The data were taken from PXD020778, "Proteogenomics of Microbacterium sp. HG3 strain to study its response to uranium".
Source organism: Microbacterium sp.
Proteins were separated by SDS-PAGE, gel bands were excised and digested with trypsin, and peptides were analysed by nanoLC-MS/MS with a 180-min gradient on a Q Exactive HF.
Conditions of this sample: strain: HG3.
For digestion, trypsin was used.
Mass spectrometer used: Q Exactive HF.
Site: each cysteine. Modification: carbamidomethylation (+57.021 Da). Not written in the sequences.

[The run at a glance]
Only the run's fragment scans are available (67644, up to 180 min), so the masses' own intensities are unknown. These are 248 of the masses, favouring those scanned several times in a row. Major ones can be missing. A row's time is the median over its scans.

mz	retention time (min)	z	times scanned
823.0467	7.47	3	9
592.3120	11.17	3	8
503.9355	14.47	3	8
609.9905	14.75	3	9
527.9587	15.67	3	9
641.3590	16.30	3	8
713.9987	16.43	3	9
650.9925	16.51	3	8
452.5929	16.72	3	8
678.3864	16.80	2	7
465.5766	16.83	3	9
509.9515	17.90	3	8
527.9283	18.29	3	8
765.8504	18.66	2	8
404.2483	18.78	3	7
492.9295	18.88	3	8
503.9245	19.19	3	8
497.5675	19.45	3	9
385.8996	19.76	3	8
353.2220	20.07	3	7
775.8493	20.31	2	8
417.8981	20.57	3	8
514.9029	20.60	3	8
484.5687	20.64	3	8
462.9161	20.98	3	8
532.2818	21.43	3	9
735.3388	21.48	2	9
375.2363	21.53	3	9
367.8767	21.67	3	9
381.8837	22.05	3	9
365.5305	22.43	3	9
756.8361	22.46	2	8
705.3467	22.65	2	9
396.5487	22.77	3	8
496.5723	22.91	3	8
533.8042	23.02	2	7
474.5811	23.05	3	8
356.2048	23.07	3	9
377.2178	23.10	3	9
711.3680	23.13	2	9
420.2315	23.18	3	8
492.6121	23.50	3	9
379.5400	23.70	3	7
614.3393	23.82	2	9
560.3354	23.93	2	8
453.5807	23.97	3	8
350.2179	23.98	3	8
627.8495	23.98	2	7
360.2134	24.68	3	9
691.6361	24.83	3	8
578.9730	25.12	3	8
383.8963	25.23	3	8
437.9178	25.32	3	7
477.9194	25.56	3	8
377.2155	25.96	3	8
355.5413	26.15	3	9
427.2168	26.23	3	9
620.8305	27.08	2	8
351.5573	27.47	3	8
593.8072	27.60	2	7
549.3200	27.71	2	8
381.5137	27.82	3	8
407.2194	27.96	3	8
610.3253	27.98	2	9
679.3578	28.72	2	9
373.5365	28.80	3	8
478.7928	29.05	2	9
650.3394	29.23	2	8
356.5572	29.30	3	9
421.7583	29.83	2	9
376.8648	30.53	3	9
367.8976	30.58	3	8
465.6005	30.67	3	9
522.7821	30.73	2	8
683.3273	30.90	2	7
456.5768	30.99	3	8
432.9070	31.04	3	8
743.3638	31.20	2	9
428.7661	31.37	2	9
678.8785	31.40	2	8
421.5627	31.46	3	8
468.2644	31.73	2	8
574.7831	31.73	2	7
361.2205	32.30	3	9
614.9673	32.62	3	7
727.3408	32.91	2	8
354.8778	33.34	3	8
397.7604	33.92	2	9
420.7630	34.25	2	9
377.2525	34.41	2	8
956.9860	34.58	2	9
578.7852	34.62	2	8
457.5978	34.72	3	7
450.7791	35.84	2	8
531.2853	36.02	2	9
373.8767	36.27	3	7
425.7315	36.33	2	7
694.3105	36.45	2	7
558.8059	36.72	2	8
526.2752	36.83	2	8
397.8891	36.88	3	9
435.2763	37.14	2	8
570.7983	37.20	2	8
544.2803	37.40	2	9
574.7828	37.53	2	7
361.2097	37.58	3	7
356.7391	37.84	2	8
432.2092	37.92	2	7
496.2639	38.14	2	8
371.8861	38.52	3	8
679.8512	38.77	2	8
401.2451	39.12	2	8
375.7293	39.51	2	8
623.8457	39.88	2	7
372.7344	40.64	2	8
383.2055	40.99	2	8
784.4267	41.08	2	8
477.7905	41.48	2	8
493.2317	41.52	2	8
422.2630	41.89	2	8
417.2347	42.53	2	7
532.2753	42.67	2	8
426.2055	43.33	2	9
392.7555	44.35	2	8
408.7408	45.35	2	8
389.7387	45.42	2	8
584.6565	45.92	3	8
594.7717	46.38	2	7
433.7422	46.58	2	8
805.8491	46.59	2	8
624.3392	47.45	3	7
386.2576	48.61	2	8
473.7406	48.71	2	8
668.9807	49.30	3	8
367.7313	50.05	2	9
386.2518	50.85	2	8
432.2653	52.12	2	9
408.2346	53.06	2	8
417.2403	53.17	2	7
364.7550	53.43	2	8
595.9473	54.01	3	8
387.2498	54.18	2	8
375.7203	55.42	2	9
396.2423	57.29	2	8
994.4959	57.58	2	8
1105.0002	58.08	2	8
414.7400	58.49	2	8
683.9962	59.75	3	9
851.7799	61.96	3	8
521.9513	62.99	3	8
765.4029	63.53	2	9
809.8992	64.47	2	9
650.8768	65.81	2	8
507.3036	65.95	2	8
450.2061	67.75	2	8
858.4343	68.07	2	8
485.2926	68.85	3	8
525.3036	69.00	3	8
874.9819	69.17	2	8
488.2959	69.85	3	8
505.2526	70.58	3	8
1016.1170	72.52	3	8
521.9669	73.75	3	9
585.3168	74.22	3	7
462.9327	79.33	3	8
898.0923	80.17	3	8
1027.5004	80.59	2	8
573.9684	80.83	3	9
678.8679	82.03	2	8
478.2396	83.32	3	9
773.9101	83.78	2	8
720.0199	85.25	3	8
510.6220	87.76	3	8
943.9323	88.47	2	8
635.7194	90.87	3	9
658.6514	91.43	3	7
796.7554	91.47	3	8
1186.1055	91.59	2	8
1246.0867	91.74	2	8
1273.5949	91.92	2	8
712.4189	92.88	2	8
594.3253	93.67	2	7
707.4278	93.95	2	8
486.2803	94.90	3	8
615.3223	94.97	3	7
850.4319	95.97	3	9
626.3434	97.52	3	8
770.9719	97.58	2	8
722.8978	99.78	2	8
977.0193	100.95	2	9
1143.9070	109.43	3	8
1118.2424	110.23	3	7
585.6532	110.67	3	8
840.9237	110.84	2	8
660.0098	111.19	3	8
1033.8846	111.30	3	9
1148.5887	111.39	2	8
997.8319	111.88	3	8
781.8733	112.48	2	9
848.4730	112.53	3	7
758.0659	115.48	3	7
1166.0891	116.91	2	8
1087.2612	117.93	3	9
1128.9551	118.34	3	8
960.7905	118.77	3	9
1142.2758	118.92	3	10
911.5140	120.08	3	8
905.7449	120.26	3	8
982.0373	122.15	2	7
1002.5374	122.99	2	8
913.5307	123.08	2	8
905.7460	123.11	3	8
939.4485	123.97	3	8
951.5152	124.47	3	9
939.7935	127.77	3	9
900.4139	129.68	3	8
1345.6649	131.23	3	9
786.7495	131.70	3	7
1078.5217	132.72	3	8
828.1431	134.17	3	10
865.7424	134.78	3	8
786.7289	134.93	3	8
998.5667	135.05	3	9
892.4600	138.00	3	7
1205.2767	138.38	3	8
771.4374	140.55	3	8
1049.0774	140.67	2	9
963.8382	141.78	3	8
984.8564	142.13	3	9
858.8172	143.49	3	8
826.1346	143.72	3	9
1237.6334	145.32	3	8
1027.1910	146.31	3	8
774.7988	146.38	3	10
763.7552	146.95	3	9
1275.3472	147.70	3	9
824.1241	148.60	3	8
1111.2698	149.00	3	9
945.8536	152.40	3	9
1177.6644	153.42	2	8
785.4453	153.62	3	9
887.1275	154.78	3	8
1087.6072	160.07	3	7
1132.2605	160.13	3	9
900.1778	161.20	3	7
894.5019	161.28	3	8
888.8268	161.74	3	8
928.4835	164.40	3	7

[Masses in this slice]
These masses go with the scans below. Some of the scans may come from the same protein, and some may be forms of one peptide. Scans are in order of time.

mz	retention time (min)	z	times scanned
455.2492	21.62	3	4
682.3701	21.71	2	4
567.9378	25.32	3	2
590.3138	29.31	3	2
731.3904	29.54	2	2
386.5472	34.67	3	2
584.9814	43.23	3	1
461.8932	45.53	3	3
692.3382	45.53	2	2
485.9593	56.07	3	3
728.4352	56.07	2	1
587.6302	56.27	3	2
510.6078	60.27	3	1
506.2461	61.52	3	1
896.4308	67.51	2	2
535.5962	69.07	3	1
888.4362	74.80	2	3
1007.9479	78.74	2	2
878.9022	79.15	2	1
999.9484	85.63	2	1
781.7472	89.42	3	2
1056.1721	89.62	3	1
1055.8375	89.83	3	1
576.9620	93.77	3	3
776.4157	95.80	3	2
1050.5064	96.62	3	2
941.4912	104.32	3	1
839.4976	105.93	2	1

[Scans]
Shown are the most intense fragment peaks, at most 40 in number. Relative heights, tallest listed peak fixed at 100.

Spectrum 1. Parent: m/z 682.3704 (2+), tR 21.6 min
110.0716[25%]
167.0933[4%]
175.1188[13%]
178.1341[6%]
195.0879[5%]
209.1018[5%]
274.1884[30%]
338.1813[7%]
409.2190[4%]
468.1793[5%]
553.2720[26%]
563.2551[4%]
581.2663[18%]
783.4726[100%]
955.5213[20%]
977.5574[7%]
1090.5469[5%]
Peak labels:
175.1188: y1 +R
274.1884: y2 +V
783.4726: y7
977.5574: y9 +GH
581.2663: b6
1090.5469: b11
563.2551: b6-18
553.2720: a6
167.0933: GH-28 internal
195.0879: GH internal
110.0716: immonium H
Leading candidate: LSGEGHPAIVEVR
Match probability: 0.90
Other contenders: none in contention

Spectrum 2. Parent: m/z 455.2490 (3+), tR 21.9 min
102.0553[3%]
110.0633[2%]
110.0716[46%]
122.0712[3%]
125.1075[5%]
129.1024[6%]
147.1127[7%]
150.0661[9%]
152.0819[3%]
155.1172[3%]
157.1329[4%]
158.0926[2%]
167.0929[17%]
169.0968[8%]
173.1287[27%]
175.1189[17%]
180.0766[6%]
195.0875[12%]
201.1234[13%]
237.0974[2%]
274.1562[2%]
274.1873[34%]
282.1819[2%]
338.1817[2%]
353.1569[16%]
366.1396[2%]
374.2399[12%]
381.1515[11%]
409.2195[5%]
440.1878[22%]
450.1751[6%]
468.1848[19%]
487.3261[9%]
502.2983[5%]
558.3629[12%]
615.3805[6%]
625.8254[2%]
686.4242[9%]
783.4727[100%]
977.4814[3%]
Same neutral mass as scan 1, in a different charge state and at about the same time. Shared peaks include that scan's y1, y2 and y7.
Peak labels:
175.1189: y1 +R
274.1873: y2 +V
502.2983: y4 +VE
615.3805: y5 +I
686.4242: y6 +A
783.4727: y7 +P
625.8254: y12^2
201.1234: b2 +LS
158.0926: y1-17
173.1287: a2
167.0929: GH-28 internal
169.0968: PA internal
195.0875: GH internal
282.1819: PAI internal
381.1515: GEGH internal
102.0553: immonium E
110.0716: immonium H
Leading candidate: LSGEGHPAIVEVR
Match probability: 0.99
Other contenders: none in contention

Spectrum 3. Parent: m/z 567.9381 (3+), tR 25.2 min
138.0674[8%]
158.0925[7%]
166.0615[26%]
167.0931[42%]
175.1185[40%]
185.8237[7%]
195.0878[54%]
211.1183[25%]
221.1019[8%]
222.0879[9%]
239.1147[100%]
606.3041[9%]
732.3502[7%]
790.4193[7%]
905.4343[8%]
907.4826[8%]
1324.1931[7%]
Peak labels:
175.1185: y1 +R
606.3041: y5
790.4193: y7 +AL
905.4343: y8 +D
732.3502: y13^2
239.1147: b2 +TH
158.0925: y1-17
221.1019: b2-18
211.1183: a2
Leading candidate: THSDEARDALTQAMR
Match probability: 0.90
Other contenders: none in contention

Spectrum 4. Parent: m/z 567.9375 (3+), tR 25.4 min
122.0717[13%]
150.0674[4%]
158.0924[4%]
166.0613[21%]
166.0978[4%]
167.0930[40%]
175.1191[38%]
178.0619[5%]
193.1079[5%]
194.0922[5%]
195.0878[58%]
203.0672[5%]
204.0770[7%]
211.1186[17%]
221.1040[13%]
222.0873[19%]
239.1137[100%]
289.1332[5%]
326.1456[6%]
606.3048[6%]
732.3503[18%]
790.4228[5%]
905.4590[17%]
Same precursor as scan 3 and at about the same time. Recurring here: that scan's b2, y1, y5, y7 and y13^2.
Peak labels:
175.1191: y1 +R
606.3048: y5
790.4228: y7 +AL
905.4590: y8 +D
732.3503: y13^2
239.1137: b2 +TH
326.1456: b3 +S
158.0924: y1-17
289.1332: y2-17
221.1040: b2-18
211.1186: a2
203.0672: SD internal
Leading candidate: THSDEARDALTQAMR
Match probability: 0.90
Other contenders: none in contention

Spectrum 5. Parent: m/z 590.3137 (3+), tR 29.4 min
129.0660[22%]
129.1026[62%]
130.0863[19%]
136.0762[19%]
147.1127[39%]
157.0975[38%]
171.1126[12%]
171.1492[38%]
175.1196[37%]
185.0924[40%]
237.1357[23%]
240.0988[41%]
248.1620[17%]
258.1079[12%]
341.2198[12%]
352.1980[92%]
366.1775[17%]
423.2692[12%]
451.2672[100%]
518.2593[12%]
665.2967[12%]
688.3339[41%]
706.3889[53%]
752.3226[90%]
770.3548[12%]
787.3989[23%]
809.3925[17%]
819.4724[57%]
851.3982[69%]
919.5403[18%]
Peak labels:
147.1127: y1 +K
518.2593: y4 +QNE
665.2967: y5 +M[+15.9949]
752.3226: y6 +S
851.3982: y7 +V
352.1980: b3 +ITH
451.2672: b4 +V
706.3889: b7 +PTG
819.4724: b8 +I
129.1026: y1-18
130.0863: y1-17
787.3989: y7-64
423.2692: a4
171.1126: GI internal
237.1357: HV internal
Leading candidate: ITHVPTGIVVSM[+15.9949]QNEK
Match probability: 0.99
Other contenders: none in contention

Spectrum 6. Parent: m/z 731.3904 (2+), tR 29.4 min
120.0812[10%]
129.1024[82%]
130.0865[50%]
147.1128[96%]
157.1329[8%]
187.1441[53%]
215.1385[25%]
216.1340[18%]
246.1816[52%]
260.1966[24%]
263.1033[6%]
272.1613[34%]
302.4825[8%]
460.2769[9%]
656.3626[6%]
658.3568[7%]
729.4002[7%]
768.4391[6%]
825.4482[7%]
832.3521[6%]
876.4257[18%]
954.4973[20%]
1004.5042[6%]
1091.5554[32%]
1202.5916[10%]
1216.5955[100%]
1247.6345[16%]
Peak labels:
147.1128: y1 +K
260.1966: y2 +L
460.2769: y4 +AE
876.4257: y8
1091.5554: y10 +SK
1247.6345: y12 +GV
215.1385: b2 +TL
272.1613: b3 +G
1202.5916: b12
129.1024: y1-18
130.0865: y1-17
187.1441: a2
216.1340: SK internal
Leading candidate: TLGVSKDVSDAELK
Match probability: 0.99
Other contenders: none in contention

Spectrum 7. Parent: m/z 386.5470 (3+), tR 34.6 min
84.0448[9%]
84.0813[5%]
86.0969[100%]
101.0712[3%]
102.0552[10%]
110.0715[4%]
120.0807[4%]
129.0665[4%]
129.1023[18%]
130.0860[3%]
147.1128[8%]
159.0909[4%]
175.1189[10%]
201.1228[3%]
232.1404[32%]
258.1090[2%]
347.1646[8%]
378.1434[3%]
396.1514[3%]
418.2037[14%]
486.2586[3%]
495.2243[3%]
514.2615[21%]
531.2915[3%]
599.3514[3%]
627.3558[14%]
Peak labels:
175.1189: y1 +R
232.1404: y2 +G
347.1646: y3 +D
418.2037: y4 +A
531.2915: y5 +L
514.2615: b4
84.0448: immonium E-18
86.0969: immonium L/I
102.0552: immonium E
Leading candidate: RIDELLADGR
Match probability: 0.99
Other contenders: none in contention

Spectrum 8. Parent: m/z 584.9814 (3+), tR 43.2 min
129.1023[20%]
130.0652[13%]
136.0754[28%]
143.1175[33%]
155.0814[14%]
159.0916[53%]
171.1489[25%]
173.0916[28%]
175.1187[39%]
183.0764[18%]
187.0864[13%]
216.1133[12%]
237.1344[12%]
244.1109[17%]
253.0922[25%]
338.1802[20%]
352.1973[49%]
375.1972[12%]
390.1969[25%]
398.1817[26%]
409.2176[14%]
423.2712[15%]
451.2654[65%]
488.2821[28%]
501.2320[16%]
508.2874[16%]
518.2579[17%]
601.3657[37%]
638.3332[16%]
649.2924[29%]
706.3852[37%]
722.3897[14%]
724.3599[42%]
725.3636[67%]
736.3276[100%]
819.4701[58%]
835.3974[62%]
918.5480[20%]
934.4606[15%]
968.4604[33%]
Relative to scan 5, the neutral mass is about 16.00 Da lighter. Recurring here: that scan's b3, b4, b7, b8 and y4. Moved by the same mass: scan 5's y5 to 649.2924, y6 to 736.3276, y7 to 835.3974.
Peak labels:
390.1969: y3 +NEK
518.2579: y4 +Q
649.2924: y5 +M
736.3276: y6 +S
835.3974: y7 +V
934.4606: y8 +V
352.1973: b3 +ITH
451.2654: b4 +V
706.3852: b7 +PTG
819.4701: b8 +I
918.5480: b9 +V
129.1023: y1-18
187.0864: y3-17^2
501.2320: y4-17
423.2712: a4
237.1344: HV internal
338.1802: THV internal
Leading candidate: ITHVPTGIVVSMQNEK
Match probability: 0.99
Other contenders: none in contention

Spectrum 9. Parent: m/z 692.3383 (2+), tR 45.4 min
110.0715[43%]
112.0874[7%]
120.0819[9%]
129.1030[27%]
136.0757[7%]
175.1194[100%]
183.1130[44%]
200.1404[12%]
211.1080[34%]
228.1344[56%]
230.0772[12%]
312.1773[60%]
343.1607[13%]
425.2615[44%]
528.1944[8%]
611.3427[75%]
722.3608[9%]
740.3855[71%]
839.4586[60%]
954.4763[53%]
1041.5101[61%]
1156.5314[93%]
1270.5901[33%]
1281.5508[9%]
Peak labels:
175.1194: y1 +R
312.1773: y2 +H
425.2615: y3 +L
611.3427: y4 +W
740.3855: y5 +E
839.4586: y6 +V
954.4763: y7 +D
1041.5101: y8 +S
1156.5314: y9 +D
1270.5901: y10 +N
228.1344: b2 +LN
343.1607: b3 +D
211.1080: b2-17
528.1944: b5-17
200.1404: a2
230.0772: ND internal
110.0715: immonium H
112.0874: immonium R-17
Leading candidate: LNDSDVEWLHR
Match probability: 0.99
Other contenders: none in contention

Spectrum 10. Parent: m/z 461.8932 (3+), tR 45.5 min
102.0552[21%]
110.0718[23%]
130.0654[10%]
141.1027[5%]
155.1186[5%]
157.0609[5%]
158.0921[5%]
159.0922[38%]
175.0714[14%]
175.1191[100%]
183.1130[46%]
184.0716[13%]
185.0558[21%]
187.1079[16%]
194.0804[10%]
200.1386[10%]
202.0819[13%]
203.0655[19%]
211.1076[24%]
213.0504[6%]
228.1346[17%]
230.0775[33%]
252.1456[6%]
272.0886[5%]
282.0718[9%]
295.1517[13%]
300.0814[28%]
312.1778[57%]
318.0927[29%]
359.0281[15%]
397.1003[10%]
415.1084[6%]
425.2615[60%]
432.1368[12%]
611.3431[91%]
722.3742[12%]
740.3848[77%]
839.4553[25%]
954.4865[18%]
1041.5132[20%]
Same neutral mass as scan 9, at another charge and at about the same time. The peaks in common include that scan's y1, y2, y3, y4, y5, y6, y7 and y8.
Peak labels:
175.1191: y1 +R
312.1778: y2 +H
425.2615: y3 +L
611.3431: y4 +W
740.3848: y5 +E
839.4553: y6 +V
954.4865: y7 +D
1041.5132: y8 +S
228.1346: b2 +LN
158.0921: y1-17
295.1517: y2-17
722.3742: y5-18
211.1076: b2-17
200.1386: a2
175.0714: DS-28 internal
185.0558: DS-18 internal
202.0819: ND-28 internal
203.0655: DS internal
230.0775: ND internal
300.0814: DSD-18 internal
318.0927: DSD internal
432.1368: NDSD internal
102.0552: immonium E
110.0718: immonium H
159.0922: immonium W
Leading candidate: LNDSDVEWLHR
Match probability: 0.99
Other contenders: none in contention

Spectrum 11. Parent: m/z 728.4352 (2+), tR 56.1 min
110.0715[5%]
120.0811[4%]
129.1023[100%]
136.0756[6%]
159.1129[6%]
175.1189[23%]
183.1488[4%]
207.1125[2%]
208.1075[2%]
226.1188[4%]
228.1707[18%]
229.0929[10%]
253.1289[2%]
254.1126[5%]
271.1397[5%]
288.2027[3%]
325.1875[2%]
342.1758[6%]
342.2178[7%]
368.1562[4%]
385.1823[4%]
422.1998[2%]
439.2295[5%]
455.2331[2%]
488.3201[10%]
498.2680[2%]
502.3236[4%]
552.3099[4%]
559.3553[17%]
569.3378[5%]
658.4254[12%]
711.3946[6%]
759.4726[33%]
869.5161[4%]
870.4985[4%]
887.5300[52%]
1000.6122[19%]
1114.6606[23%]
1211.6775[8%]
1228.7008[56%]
Peak labels:
175.1189: y1 +R
288.2027: y2 +L
488.3201: y4 +SL
559.3553: y5 +A
658.4254: y6 +V
759.4726: y7 +T
887.5300: y8 +Q
1000.6122: y9 +L
1114.6606: y10 +N
1228.7008: y11 +N
228.1707: b2 +VK
342.2178: b3 +N
569.3378: b5 +NL
869.5161: y8-18
870.4985: y8-17
1211.6775: y11-17
325.1875: b3-17
439.2295: b4-17
552.3099: b5-17
229.0929: NN internal
342.1758: NNL internal
Leading candidate: VKNNLQTVASLLR
Match probability: 0.99
Other contenders: none in contention

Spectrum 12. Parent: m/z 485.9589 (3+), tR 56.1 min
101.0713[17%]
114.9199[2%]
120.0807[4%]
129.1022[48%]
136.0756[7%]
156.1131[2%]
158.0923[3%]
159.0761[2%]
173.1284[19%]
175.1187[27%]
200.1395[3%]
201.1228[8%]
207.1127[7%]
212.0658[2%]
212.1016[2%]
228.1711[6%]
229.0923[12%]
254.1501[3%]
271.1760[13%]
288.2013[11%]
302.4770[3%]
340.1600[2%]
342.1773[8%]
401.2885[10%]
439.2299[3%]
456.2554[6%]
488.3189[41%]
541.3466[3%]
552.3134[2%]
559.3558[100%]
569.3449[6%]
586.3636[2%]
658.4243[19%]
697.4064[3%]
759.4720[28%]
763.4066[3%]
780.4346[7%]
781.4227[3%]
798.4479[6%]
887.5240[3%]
Same neutral mass as scan 11, in a different charge state and at about the same time. Recurring here: that scan's b5, y1, y2, y4, y5, y6, y7 and y8.
Peak labels:
175.1187: y1 +R
288.2013: y2 +L
401.2885: y3 +L
488.3189: y4 +S
559.3558: y5 +A
658.4243: y6 +V
759.4720: y7 +T
887.5240: y8 +Q
228.1711: b2 +VK
456.2554: b4 +NN
569.3449: b5 +L
697.4064: b6 +Q
798.4479: b7 +T
158.0923: y1-17
271.1760: y2-17
541.3466: y5-18
439.2299: b4-17
552.3134: b5-17
780.4346: b7-18
781.4227: b7-17
159.0761: AS internal
173.1284: TV-28 internal
201.1228: TV internal
229.0923: NN internal
342.1773: NNL internal
101.0713: immonium Q
Leading candidate: VKNNLQTVASLLR
Match probability: 0.95
Other contenders: none in contention

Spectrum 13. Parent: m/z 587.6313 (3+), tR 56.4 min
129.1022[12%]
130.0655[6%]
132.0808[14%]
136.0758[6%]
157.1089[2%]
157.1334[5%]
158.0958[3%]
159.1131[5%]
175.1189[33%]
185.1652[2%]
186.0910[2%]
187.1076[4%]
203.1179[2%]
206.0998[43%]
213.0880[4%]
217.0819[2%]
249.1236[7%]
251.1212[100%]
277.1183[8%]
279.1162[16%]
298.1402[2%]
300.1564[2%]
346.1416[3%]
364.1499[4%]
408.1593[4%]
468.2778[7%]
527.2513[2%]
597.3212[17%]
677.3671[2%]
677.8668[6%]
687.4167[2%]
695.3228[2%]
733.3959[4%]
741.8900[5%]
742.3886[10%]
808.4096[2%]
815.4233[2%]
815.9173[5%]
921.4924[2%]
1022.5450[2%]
Peak labels:
175.1189: y1 +R
468.2778: y3 +HR
597.3212: y4 +E
677.3671: y11^2
741.8900: y12^2 +E
815.4233: y13^2 +F
279.1162: b2 +MF
408.1593: b3 +E
157.1089: y1-18
695.3228: y5-17
808.4096: y6-17
921.4924: y7-17
1022.5450: y8-17
251.1212: a2
159.1131: SV-28 internal
187.1076: SV internal
217.0819: ES internal
249.1236: FE-28 internal
277.1183: FE internal
346.1416: FES-18 internal
364.1499: FES internal
Leading candidate: MFESVQTLIDEHRR
Match probability: 0.90
Other contenders: none in contention

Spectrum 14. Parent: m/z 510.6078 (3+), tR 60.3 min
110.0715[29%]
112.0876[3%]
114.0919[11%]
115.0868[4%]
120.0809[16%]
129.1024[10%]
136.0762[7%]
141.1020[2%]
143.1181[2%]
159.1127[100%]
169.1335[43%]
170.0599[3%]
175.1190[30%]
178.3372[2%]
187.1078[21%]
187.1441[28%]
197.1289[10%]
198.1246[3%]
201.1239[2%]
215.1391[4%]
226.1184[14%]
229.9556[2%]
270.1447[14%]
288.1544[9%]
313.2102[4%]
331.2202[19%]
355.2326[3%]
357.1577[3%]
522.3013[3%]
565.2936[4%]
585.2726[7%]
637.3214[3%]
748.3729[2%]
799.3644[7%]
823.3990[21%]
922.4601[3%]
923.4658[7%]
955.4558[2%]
Peak labels:
175.1190: y1 +R
331.2202: y2 +R
565.2936: y9^2
187.1078: b2 +SV
288.1544: b3 +T
313.2102: y2-18
270.1447: b3-18
159.1127: a2
187.1441: TL-28 internal
197.1289: TL-18 internal
198.1246: PQ-28 internal
201.1239: VT internal
215.1391: TL internal
226.1184: PQ internal
357.1577: PQM internal
585.2726: PQMLD internal
112.0876: immonium R-17
Leading candidate: SVTLPQMLDVDRR
Match probability: 0.90
Other contenders: none in contention

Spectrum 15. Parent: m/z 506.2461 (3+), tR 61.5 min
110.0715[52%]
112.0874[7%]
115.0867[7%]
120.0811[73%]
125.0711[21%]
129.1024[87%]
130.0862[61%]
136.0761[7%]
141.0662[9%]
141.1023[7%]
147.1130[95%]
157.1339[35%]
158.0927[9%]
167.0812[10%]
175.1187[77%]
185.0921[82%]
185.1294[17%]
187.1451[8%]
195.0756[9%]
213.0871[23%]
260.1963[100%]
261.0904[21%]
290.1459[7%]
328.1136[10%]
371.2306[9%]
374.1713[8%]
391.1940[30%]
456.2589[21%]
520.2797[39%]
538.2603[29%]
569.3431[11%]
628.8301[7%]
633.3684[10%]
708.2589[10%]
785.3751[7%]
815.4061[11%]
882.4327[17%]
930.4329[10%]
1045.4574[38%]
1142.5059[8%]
Peak labels:
147.1130: y1 +K
260.1963: y2 +I
520.2797: y4 +ME
633.3684: y5 +I
213.0871: b2 +DP
328.1136: b3 +D
129.1024: y1-18
130.0862: y1-17
371.2306: y3-18
195.0756: b2-18
185.0921: a2
374.1713: IME internal
112.0874: immonium R-17
Leading candidate: DPDDARDVIMEIK
Match probability: 0.90
Other contenders: none in contention

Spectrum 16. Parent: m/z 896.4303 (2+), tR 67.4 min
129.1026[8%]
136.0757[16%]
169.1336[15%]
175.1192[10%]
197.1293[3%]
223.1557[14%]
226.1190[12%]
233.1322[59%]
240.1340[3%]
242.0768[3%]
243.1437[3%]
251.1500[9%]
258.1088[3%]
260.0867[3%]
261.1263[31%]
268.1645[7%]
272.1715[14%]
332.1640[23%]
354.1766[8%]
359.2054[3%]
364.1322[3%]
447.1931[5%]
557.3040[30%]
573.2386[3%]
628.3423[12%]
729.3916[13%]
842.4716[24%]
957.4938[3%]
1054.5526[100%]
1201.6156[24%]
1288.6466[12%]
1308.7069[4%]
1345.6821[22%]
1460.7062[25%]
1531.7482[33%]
Peak labels:
175.1192: y1 +R
272.1715: y2 +P
359.2054: y3 +S
557.3040: y5 +PT
628.3423: y6 +A
729.3916: y7 +T
842.4716: y8 +L
957.4938: y9 +D
1054.5526: y10 +P
1201.6156: y11 +F
1288.6466: y12 +S
1345.6821: y13 +G
1460.7062: y14 +D
1531.7482: y15 +A
261.1263: b2 +M[+15.9949]I
332.1640: b3 +A
447.1931: b4 +D
197.1293: b2-64
268.1645: b3-64
573.2386: b6-18
233.1322: a2
242.0768: DGS-18 internal
260.0867: DGS internal
Leading candidate: M[+15.9949]IADGSFPDLTAPTSPR
Match probability: 0.99
Other contenders: none in contention

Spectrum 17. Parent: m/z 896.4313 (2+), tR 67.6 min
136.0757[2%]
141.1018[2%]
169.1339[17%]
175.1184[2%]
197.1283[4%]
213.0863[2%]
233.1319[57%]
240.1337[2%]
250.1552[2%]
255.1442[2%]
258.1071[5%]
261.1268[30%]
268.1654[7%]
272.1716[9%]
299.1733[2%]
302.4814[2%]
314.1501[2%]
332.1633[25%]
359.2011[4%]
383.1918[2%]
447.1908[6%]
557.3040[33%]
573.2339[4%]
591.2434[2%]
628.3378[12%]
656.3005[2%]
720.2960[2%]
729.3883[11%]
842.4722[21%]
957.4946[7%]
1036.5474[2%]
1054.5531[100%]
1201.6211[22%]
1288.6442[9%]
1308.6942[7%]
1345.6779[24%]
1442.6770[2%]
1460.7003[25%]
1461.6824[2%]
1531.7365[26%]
The same precursor as scan 16 and at about the same time. Shared peaks include scan 16's y8, y9, y10, y11, y12, y13, y14 and y15.
Peak labels:
175.1184: y1 +R
272.1716: y2 +P
359.2011: y3 +S
557.3040: y5 +PT
628.3378: y6 +A
729.3883: y7 +T
842.4722: y8 +L
957.4946: y9 +D
1054.5531: y10 +P
1201.6211: y11 +F
1288.6442: y12 +S
1345.6779: y13 +G
1460.7003: y14 +D
1531.7365: y15 +A
261.1268: b2 +M[+15.9949]I
332.1633: b3 +A
447.1908: b4 +D
591.2434: b6 +GS
255.1442: y2-17
1036.5474: y10-18
1442.6770: y14-18
197.1283: b2-64
268.1654: b3-64
314.1501: b3-18
383.1918: b4-64
573.2339: b6-18
720.2960: b7-18
233.1319: a2
213.0863: PD internal
Leading candidate: M[+15.9949]IADGSFPDLTAPTSPR
Match probability: 0.99
Other contenders: none in contention

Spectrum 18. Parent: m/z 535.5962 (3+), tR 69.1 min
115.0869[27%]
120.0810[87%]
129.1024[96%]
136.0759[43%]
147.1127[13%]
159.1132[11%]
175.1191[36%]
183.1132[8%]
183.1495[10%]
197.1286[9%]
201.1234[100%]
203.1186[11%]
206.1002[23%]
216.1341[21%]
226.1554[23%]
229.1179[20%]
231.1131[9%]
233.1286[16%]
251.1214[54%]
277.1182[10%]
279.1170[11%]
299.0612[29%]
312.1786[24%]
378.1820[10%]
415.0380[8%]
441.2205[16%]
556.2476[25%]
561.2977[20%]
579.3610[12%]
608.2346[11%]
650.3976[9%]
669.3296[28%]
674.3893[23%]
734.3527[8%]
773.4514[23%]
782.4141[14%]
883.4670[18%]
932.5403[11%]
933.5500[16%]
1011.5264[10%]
Against scan 13, the neutral mass is about 156.11 Da lighter. Recurring here: that scan's b2 and y1. Shifted by that mass: that scan's y3 to 312.1786 (y2 here), y4 to 441.2205 (y3 here).
Peak labels:
175.1191: y1 +R
312.1786: y2 +H
441.2205: y3 +E
556.2476: y4 +D
669.3296: y5 +I
782.4141: y6 +L
883.4670: y7 +T
1011.5264: y8 +Q
279.1170: b2 +MF
251.1214: a2
120.0810: immonium F
Leading candidate: MFESVQTLIDEHR
Match probability: 0.99
Other contenders: none in contention

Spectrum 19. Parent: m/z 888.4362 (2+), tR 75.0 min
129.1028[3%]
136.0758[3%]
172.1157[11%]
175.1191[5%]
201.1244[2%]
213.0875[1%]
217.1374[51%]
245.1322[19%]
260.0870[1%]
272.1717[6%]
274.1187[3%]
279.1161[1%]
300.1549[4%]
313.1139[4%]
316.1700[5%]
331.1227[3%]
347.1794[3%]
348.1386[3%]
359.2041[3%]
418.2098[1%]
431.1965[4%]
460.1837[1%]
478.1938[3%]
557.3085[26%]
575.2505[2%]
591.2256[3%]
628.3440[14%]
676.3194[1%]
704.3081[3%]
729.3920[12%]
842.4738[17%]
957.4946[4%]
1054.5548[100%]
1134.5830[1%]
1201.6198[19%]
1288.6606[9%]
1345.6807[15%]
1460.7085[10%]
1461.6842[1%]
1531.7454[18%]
Against scan 16, the neutral mass is about 15.99 Da lighter. The peaks in common include that scan's y8, y9, y10, y11, y12, y13, y14 and y15. Shifted by that mass: that scan's b2 to 245.1322, b3 to 316.1700, b4 to 431.1965.
Peak labels:
175.1191: y1 +R
272.1717: y2 +P
359.2041: y3 +S
557.3085: y5 +PT
628.3440: y6 +A
729.3920: y7 +T
842.4738: y8 +L
957.4946: y9 +D
1054.5548: y10 +P
1201.6198: y11 +F
1288.6606: y12 +S
1345.6807: y13 +G
1460.7085: y14 +D
1531.7454: y15 +A
245.1322: b2 +MI
316.1700: b3 +A
431.1965: b4 +D
575.2505: b6 +GS
704.3081: b7-18
217.1374: a2
213.0875: PD internal
260.0870: DGS internal
300.1549: IAD internal
331.1227: ADGS internal
Leading candidate: MIADGSFPDLTAPTSPR
Match probability: 0.99
Other contenders: none in contention

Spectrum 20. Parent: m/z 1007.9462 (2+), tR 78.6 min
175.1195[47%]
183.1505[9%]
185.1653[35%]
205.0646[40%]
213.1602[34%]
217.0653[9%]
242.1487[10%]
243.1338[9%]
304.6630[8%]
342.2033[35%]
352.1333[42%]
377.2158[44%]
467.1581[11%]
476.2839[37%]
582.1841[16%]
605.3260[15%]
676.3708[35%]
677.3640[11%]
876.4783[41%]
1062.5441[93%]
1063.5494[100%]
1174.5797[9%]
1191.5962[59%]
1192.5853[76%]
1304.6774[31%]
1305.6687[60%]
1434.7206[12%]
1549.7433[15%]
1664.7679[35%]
Peak labels:
175.1195: y1 +R
377.2158: y3 +TT
476.2839: y4 +V
605.3260: y5 +E
676.3708: y6 +A
876.4783: y8 +SL
1062.5441: y10 +GE
1191.5962: y11 +E
1304.6774: y12 +L
205.0646: b2 +M[+15.9949]G
352.1333: b3 +F
467.1581: b4 +D
582.1841: b5 +D
243.1338: EL internal
1063.5494: y10 iso1
Leading candidate: M[+15.9949]GFDDELEGESLAEVTTR
Match probability: 0.99
Other contenders: none in contention

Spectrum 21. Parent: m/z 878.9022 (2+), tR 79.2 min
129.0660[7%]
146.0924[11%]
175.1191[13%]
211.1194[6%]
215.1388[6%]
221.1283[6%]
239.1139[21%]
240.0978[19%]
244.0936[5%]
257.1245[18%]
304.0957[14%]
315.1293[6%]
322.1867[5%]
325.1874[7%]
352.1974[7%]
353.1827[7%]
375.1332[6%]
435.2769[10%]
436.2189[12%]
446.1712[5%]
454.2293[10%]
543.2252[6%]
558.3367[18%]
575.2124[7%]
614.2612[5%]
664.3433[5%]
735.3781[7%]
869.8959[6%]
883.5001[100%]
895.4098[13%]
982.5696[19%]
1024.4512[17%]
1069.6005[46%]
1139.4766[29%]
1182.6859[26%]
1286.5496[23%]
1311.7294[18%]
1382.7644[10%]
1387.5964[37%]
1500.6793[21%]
Peak labels:
175.1191: y1 +R
322.1867: y2 +F
664.3433: y5 +NDL
735.3781: y6 +A
895.4098: y7 +C
1024.4512: y8 +E
1139.4766: y9 +D
1286.5496: y10 +F
1387.5964: y11 +T
1500.6793: y12 +I
257.1245: b2 +QQ
239.1139: b2-18
240.0978: b2-17
352.1974: b3-18
353.1827: b3-17
454.2293: b4-17
869.8959: p-18^2
215.1388: IT internal
Leading candidate: QQITFDECANDLFR
Match probability: 0.99
Other contenders: none in contention
Probable co-eluting peptide: MGDAAELSVPLDVQVGR/2 at m/z 878.95, with b3 304.0957, b4 375.1332, b5 446.1712, y5 558.3367, b6 575.2124, y8 883.5001, y9 982.5696, y10 1069.6005, y11 1182.6859, y12 1311.7294, y13 1382.7644

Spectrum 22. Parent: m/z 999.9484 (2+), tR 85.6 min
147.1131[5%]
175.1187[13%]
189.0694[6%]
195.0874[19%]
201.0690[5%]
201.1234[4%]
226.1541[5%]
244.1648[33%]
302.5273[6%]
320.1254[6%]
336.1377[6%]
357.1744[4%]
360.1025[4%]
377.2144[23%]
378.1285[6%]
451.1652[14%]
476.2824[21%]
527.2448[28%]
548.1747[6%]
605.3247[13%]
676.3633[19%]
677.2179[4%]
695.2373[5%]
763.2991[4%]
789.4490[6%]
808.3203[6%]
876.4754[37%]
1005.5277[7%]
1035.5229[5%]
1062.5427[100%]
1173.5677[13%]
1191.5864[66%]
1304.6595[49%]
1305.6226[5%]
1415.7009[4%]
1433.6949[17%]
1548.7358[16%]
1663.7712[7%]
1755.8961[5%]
Against scan 20, this peptide measures about 16.00 Da lighter. The peaks in common include that scan's y3, y4, y5, y6, y8, y10, y11 and y12. Moved by the same mass: that scan's b2 to 189.0694, b3 to 336.1377, b4 to 451.1652.
Peak labels:
175.1187: y1 +R
377.2144: y3 +TT
476.2824: y4 +V
605.3247: y5 +E
676.3633: y6 +A
789.4490: y7 +L
876.4754: y8 +S
1005.5277: y9 +E
1062.5427: y10 +G
1191.5864: y11 +E
1304.6595: y12 +L
1433.6949: y13 +E
1548.7358: y14 +D
1663.7712: y15 +D
189.0694: b2 +MG
336.1377: b3 +F
451.1652: b4 +D
695.2373: b6 +DE
808.3203: b7 +L
1173.5677: y11-18
1415.7009: y13-18
548.1747: b5-18
677.2179: b6-18
201.1234: SL internal
320.1254: GFD internal
360.1025: DDE internal
378.1285: FDD internal
Leading candidate: MGFDDELEGESLAEVTTR
Match probability: 0.99
Other contenders: none in contention

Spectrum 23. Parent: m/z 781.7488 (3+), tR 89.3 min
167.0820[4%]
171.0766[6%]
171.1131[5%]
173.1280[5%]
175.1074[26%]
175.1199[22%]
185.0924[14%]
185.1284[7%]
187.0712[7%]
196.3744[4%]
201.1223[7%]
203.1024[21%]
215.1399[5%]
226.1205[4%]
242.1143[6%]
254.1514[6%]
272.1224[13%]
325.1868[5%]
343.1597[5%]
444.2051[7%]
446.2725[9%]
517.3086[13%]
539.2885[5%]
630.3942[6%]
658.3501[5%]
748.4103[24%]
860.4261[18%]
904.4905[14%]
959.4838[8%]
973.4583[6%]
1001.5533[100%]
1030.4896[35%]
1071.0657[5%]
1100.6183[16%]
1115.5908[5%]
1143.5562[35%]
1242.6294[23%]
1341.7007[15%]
Peak labels:
175.1199: y1 +R
446.2725: y4 +ASL
517.3086: y5 +A
630.3942: y6 +L
1071.0657: y19^2
203.1024: b2 +TT
185.0924: b2-18
272.1224: b3-18
444.2051: b5-18
175.1074: a2
Leading candidate: TTSTALLTDRYELTM[+15.9949]LAASLR
Match probability: 0.90
Other contenders: none in contention
Probable co-eluting peptide: DRTTALEADGLVVPGVGAFQAVR/3 at m/z 781.42, with b6 658.3501, y7 748.4103, b9 973.4583, y10 1001.5533, y11 1100.6183, b11 1143.5562, b12 1242.6294, b13 1341.7007

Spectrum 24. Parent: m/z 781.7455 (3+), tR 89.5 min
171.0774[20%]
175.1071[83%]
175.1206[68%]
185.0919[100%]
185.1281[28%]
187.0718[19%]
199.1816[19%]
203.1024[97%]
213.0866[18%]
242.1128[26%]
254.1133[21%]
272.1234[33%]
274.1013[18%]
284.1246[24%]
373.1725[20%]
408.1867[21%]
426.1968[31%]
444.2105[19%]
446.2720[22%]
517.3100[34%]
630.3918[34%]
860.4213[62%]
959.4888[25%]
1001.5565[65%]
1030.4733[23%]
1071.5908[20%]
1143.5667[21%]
Same precursor as scan 23 and at about the same time. Recurring here: that scan's b2, y1, y4, y5 and y6.
Peak labels:
175.1206: y1 +R
446.2720: y4 +ASL
517.3100: y5 +A
630.3918: y6 +L
203.1024: b2 +TT
185.0919: b2-18
272.1234: b3-18
373.1725: b4-18
444.2105: b5-18
175.1071: a2
185.1281: AL internal
Leading candidate: TTSTALLTDRYELTM[+15.9949]LAASLR
Match probability: 0.90
Other contenders: none in contention

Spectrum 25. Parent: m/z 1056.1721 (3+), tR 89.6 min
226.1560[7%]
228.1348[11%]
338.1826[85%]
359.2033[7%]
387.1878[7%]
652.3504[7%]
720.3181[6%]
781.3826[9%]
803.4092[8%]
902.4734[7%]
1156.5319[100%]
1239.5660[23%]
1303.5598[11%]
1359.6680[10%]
Peak labels:
338.1826: y2 +YR
652.3504: y5 +AKD
781.3826: y6 +E
1156.5319: y9 +PYD
1303.5598: y10 +M[+15.9949]
387.1878: b4
720.3181: b7 +GEF
1359.6680: b12
1239.5660: y10-64
226.1560: PK internal
228.1348: VQ internal
803.4092: PKWDLY internal
Leading candidate: SIADGEFPKWDLYVQIM[+15.9949]PYDEAKDYR with an M+1 precursor
Match probability: 0.90
Other contenders: none in contention

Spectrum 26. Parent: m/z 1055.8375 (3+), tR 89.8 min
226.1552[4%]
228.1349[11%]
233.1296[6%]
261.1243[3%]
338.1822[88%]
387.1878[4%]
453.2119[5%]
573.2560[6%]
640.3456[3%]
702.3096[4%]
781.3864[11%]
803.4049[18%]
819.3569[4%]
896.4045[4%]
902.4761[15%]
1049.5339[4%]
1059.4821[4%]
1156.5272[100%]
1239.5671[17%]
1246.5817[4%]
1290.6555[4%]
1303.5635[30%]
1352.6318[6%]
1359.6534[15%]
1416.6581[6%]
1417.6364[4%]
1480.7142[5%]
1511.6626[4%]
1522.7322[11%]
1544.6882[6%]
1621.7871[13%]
Peak labels:
338.1822: y2 +YR
453.2119: y3 +D
781.3864: y6 +EAK
896.4045: y7 +D
1059.4821: y8 +Y
1156.5272: y9 +P
1303.5635: y10 +M[+15.9949]
1416.6581: y11 +I
1544.6882: y12 +Q
387.1878: b4
573.2560: b6 +GE
1246.5817: b11
1359.6534: b12 +L
1522.7322: b13 +Y
1621.7871: b14 +V
1239.5671: y10-64
1480.7142: y12-64
1352.6318: y21-18^2
702.3096: b7-18
226.1552: PK internal
228.1349: VQ internal
233.1296: PY-28 internal
261.1243: PY internal
640.3456: PKWDL internal
803.4049: PKWDLY internal
Leading candidate: SIADGEFPKWDLYVQIM[+15.9949]PYDEAKDYR
Match probability: 0.99
Other contenders: none in contention

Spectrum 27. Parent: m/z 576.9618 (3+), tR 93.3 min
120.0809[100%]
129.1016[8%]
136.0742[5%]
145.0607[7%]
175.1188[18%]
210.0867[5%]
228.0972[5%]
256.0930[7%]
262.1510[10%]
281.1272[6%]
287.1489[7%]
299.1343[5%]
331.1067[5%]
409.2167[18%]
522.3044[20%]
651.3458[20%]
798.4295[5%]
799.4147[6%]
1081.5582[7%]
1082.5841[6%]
Peak labels:
175.1188: y1 +R
262.1510: y2 +S
409.2167: y3 +F
522.3044: y4 +L
651.3458: y5 +E
1081.5582: y9
256.0930: b3-18
145.0607: a2
120.0809: immonium F
Leading candidate: DGTAFRPSVFELFSR
Match probability: 0.99
Other contenders: none in contention

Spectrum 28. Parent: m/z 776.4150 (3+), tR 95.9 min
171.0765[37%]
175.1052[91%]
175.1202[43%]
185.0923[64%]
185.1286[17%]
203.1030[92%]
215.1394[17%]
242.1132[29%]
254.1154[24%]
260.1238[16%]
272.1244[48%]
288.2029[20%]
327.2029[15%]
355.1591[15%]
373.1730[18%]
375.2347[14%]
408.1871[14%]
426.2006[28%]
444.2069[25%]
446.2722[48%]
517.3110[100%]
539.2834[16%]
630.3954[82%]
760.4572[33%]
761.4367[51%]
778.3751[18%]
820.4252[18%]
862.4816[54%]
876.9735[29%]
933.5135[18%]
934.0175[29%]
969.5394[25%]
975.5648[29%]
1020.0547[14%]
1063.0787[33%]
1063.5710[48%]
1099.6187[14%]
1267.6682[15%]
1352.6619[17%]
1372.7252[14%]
Relative to scan 24, the neutral mass is about 15.99 Da lighter. Shared peaks include that scan's b2, y1, y4, y5 and y6.
Peak labels:
175.1202: y1 +R
288.2029: y2 +L
375.2347: y3 +S
446.2722: y4 +A
517.3110: y5 +A
630.3954: y6 +L
761.4367: y7 +M
862.4816: y8 +T
975.5648: y9 +L
1267.6682: y11 +YE
820.4252: y14^2 +TDR
876.9735: y15^2 +L
933.5135: y16^2 +L
1063.0787: y19^2 +STA
203.1030: b2 +TT
1352.6619: b12
185.0923: b2-18
272.1244: b3-18
373.1730: b4-18
444.2069: b5-18
175.1052: a2
185.1286: AL internal
215.1394: LT internal
242.1132: STA-18 internal
260.1238: STA internal
934.0175: y16^2 iso1
1063.5710: y19^2 iso1
Leading candidate: TTSTALLTDRYELTMLAASLR
Match probability: 0.99
Other contenders: none in contention

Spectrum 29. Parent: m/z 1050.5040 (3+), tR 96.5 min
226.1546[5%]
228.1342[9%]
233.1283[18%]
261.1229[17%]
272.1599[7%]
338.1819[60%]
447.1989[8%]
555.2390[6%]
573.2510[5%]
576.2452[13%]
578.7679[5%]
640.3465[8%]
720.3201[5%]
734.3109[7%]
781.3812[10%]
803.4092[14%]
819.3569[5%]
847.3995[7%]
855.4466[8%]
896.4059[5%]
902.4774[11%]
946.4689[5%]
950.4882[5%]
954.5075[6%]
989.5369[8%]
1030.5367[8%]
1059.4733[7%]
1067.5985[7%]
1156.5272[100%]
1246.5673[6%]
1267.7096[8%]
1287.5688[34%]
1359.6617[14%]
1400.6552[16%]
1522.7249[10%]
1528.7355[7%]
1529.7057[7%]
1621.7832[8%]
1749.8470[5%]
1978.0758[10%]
Relative to scan 26, this peptide measures about 16.00 Da lighter. Shared peaks include that scan's b12, b13, b14, y2, y6, y7, y8 and y9. Moved by the same mass: scan 26's y10 to 1287.5688, y11 to 1400.6552.
Peak labels:
338.1819: y2 +YR
781.3812: y6
896.4059: y7 +D
1059.4733: y8 +Y
1156.5272: y9 +P
578.7679: y9^2
1287.5688: y10 +M
1400.6552: y11 +I
272.1599: b3 +SIA
573.2510: b6 +DGE
720.3201: b7 +F
1246.5673: b11
1359.6617: b12 +L
1522.7249: b13 +Y
1621.7832: b14 +V
1749.8470: b15 +Q
555.2390: b6-18
226.1546: PK internal
228.1342: VQ internal
233.1283: PY-28 internal
261.1229: PY internal
640.3465: PKWDL internal
803.4092: PKWDLY internal
Leading candidate: SIADGEFPKWDLYVQIMPYDEAKDYR
Match probability: 0.99
Other contenders: none in contention

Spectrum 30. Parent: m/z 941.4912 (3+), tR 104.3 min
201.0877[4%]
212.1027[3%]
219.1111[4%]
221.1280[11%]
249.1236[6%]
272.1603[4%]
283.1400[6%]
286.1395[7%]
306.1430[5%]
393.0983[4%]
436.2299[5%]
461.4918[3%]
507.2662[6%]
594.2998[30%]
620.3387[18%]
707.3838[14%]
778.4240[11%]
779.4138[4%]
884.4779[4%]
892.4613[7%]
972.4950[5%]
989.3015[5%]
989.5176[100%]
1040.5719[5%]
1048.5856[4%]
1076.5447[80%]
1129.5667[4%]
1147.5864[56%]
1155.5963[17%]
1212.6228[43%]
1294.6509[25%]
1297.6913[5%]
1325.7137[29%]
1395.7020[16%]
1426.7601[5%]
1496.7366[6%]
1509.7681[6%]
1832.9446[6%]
Peak labels:
436.2299: y3 +FNR
507.2662: y4 +A
594.2998: y5 +S
707.3838: y6 +L
778.4240: y7 +A
892.4613: y8 +N
989.5176: y9 +P
1076.5447: y10 +S
1147.5864: y11 +A
1294.6509: y12 +F
1395.7020: y13 +T
1496.7366: y14 +T
1040.5719: b10
1155.5963: b11 +D
1212.6228: b12 +G
1325.7137: b13 +I
1426.7601: b14 +T
1832.9446: b18
972.4950: y9-17
1129.5667: y11-18
1509.7681: b15-18
212.1027: PN internal
219.1111: FA internal
221.1280: TF-28 internal
249.1236: TF internal
272.1603: GIT internal
283.1400: PNA internal
286.1395: DGL internal
306.1430: FAS internal
Leading candidate: ASDGLIRIDVDGITTFASPNALSAFNR with an M+1 precursor
Match probability: 0.80
Other contenders: ASDGLIRLDVDGITTFASPNALSAFNR with an M+1 precursor (0.15)

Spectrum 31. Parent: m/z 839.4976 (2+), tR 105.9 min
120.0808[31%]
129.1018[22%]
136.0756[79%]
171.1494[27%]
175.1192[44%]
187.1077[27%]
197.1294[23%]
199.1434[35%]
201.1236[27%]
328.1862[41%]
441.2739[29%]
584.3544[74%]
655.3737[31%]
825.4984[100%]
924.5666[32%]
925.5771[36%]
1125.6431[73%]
Peak labels:
175.1192: y1 +R
584.3544: y6
825.4984: y9 +GLA
924.5666: y10 +V
199.1434: b2 +VV
328.1862: b3 +E
441.2739: b4 +L
171.1494: a2
925.5771: y10 iso1
Leading candidate: VVELLAEVGLAPALAGR
Match probability: 0.90
Other contenders: none in contention

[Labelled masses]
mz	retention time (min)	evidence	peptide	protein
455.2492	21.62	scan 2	LSGEGHPAIVEVR	-
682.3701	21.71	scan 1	LSGEGHPAIVEVR	-
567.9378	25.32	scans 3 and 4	THSDEARDALTQAMR	histidine kinase (A0AAD3X433)
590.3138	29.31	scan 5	ITHVPTGIVVSM[+15.9949]QNEK	prfA
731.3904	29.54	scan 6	TLGVSKDVSDAELK	-
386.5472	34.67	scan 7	RIDELLADGR	-
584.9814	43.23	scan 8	ITHVPTGIVVSMQNEK	prfA
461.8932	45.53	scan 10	LNDSDVEWLHR	histidine kinase (A0AAD3X433)
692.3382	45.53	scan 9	LNDSDVEWLHR	histidine kinase (A0AAD3X433)
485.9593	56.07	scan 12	VKNNLQTVASLLR	histidine kinase (A0AAD3X433)
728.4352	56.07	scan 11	VKNNLQTVASLLR	histidine kinase (A0AAD3X433)
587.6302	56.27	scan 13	MFESVQTLIDEHRR	prfA
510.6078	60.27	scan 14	SVTLPQMLDVDRR	-
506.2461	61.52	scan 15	DPDDARDVIMEIK	prfA
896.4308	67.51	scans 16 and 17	M[+15.9949]IADGSFPDLTAPTSPR	histidine kinase (A0AAD3X433)
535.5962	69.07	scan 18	MFESVQTLIDEHR	prfA
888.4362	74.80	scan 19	MIADGSFPDLTAPTSPR	histidine kinase (A0AAD3X433)
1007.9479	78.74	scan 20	M[+15.9949]GFDDELEGESLAEVTTR	histidine kinase (A0AAD3X433)
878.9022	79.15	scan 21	QQITFDECANDLFR	histidine kinase (A0AAD3X433)
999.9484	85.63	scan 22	MGFDDELEGESLAEVTTR	histidine kinase (A0AAD3X433)
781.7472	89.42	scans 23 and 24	TTSTALLTDRYELTM[+15.9949]LAASLR	Nicotinate phosphoribosyltransferase (A0A4Y4B7V3)
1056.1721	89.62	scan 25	SIADGEFPKWDLYVQIM[+15.9949]PYDEAKDYR with an M+1 precursor	-
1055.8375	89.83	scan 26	SIADGEFPKWDLYVQIM[+15.9949]PYDEAKDYR	-
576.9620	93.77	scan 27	DGTAFRPSVFELFSR	Nicotinate phosphoribosyltransferase (A0A4Y4B7V3)
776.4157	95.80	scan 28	TTSTALLTDRYELTMLAASLR	Nicotinate phosphoribosyltransferase (A0A4Y4B7V3)
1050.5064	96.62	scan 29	SIADGEFPKWDLYVQIMPYDEAKDYR	-
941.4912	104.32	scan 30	ASDGLIRIDVDGITTFASPNALSAFNR with an M+1 precursor (I or L uncertain)	histidine kinase (A0AAD3X433)
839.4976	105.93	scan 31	VVELLAEVGLAPALAGR	-

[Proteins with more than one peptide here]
- Scans 3, 4, 9, 10, 11, 12, 16, 17, 19, 20, 21, 22 and 30: 7 peptides of histidine kinase (F6W70_06040, A0AAD3X433, Microbacterium maritypicum). These scans cover residues 14-24, 145-175, 181-225, 305-317 and 323-337 of its 494 residues.
- Scans 5, 8, 13, 15 and 18: 4 peptides of Peptide chain release factor 1 (prfA, A0ACD4B258, Microbacterium maritypicum). These scans cover residues 1-14, 97-109 and 245-260 of its 359 residues.
- Scans 23, 24, 27 and 28: 2 peptides of Nicotinate phosphoribosyltransferase (MLI01_11820, A0A4Y4B7V3, Microbacterium maritypicum). These scans cover residues 2-37 of its 441 residues.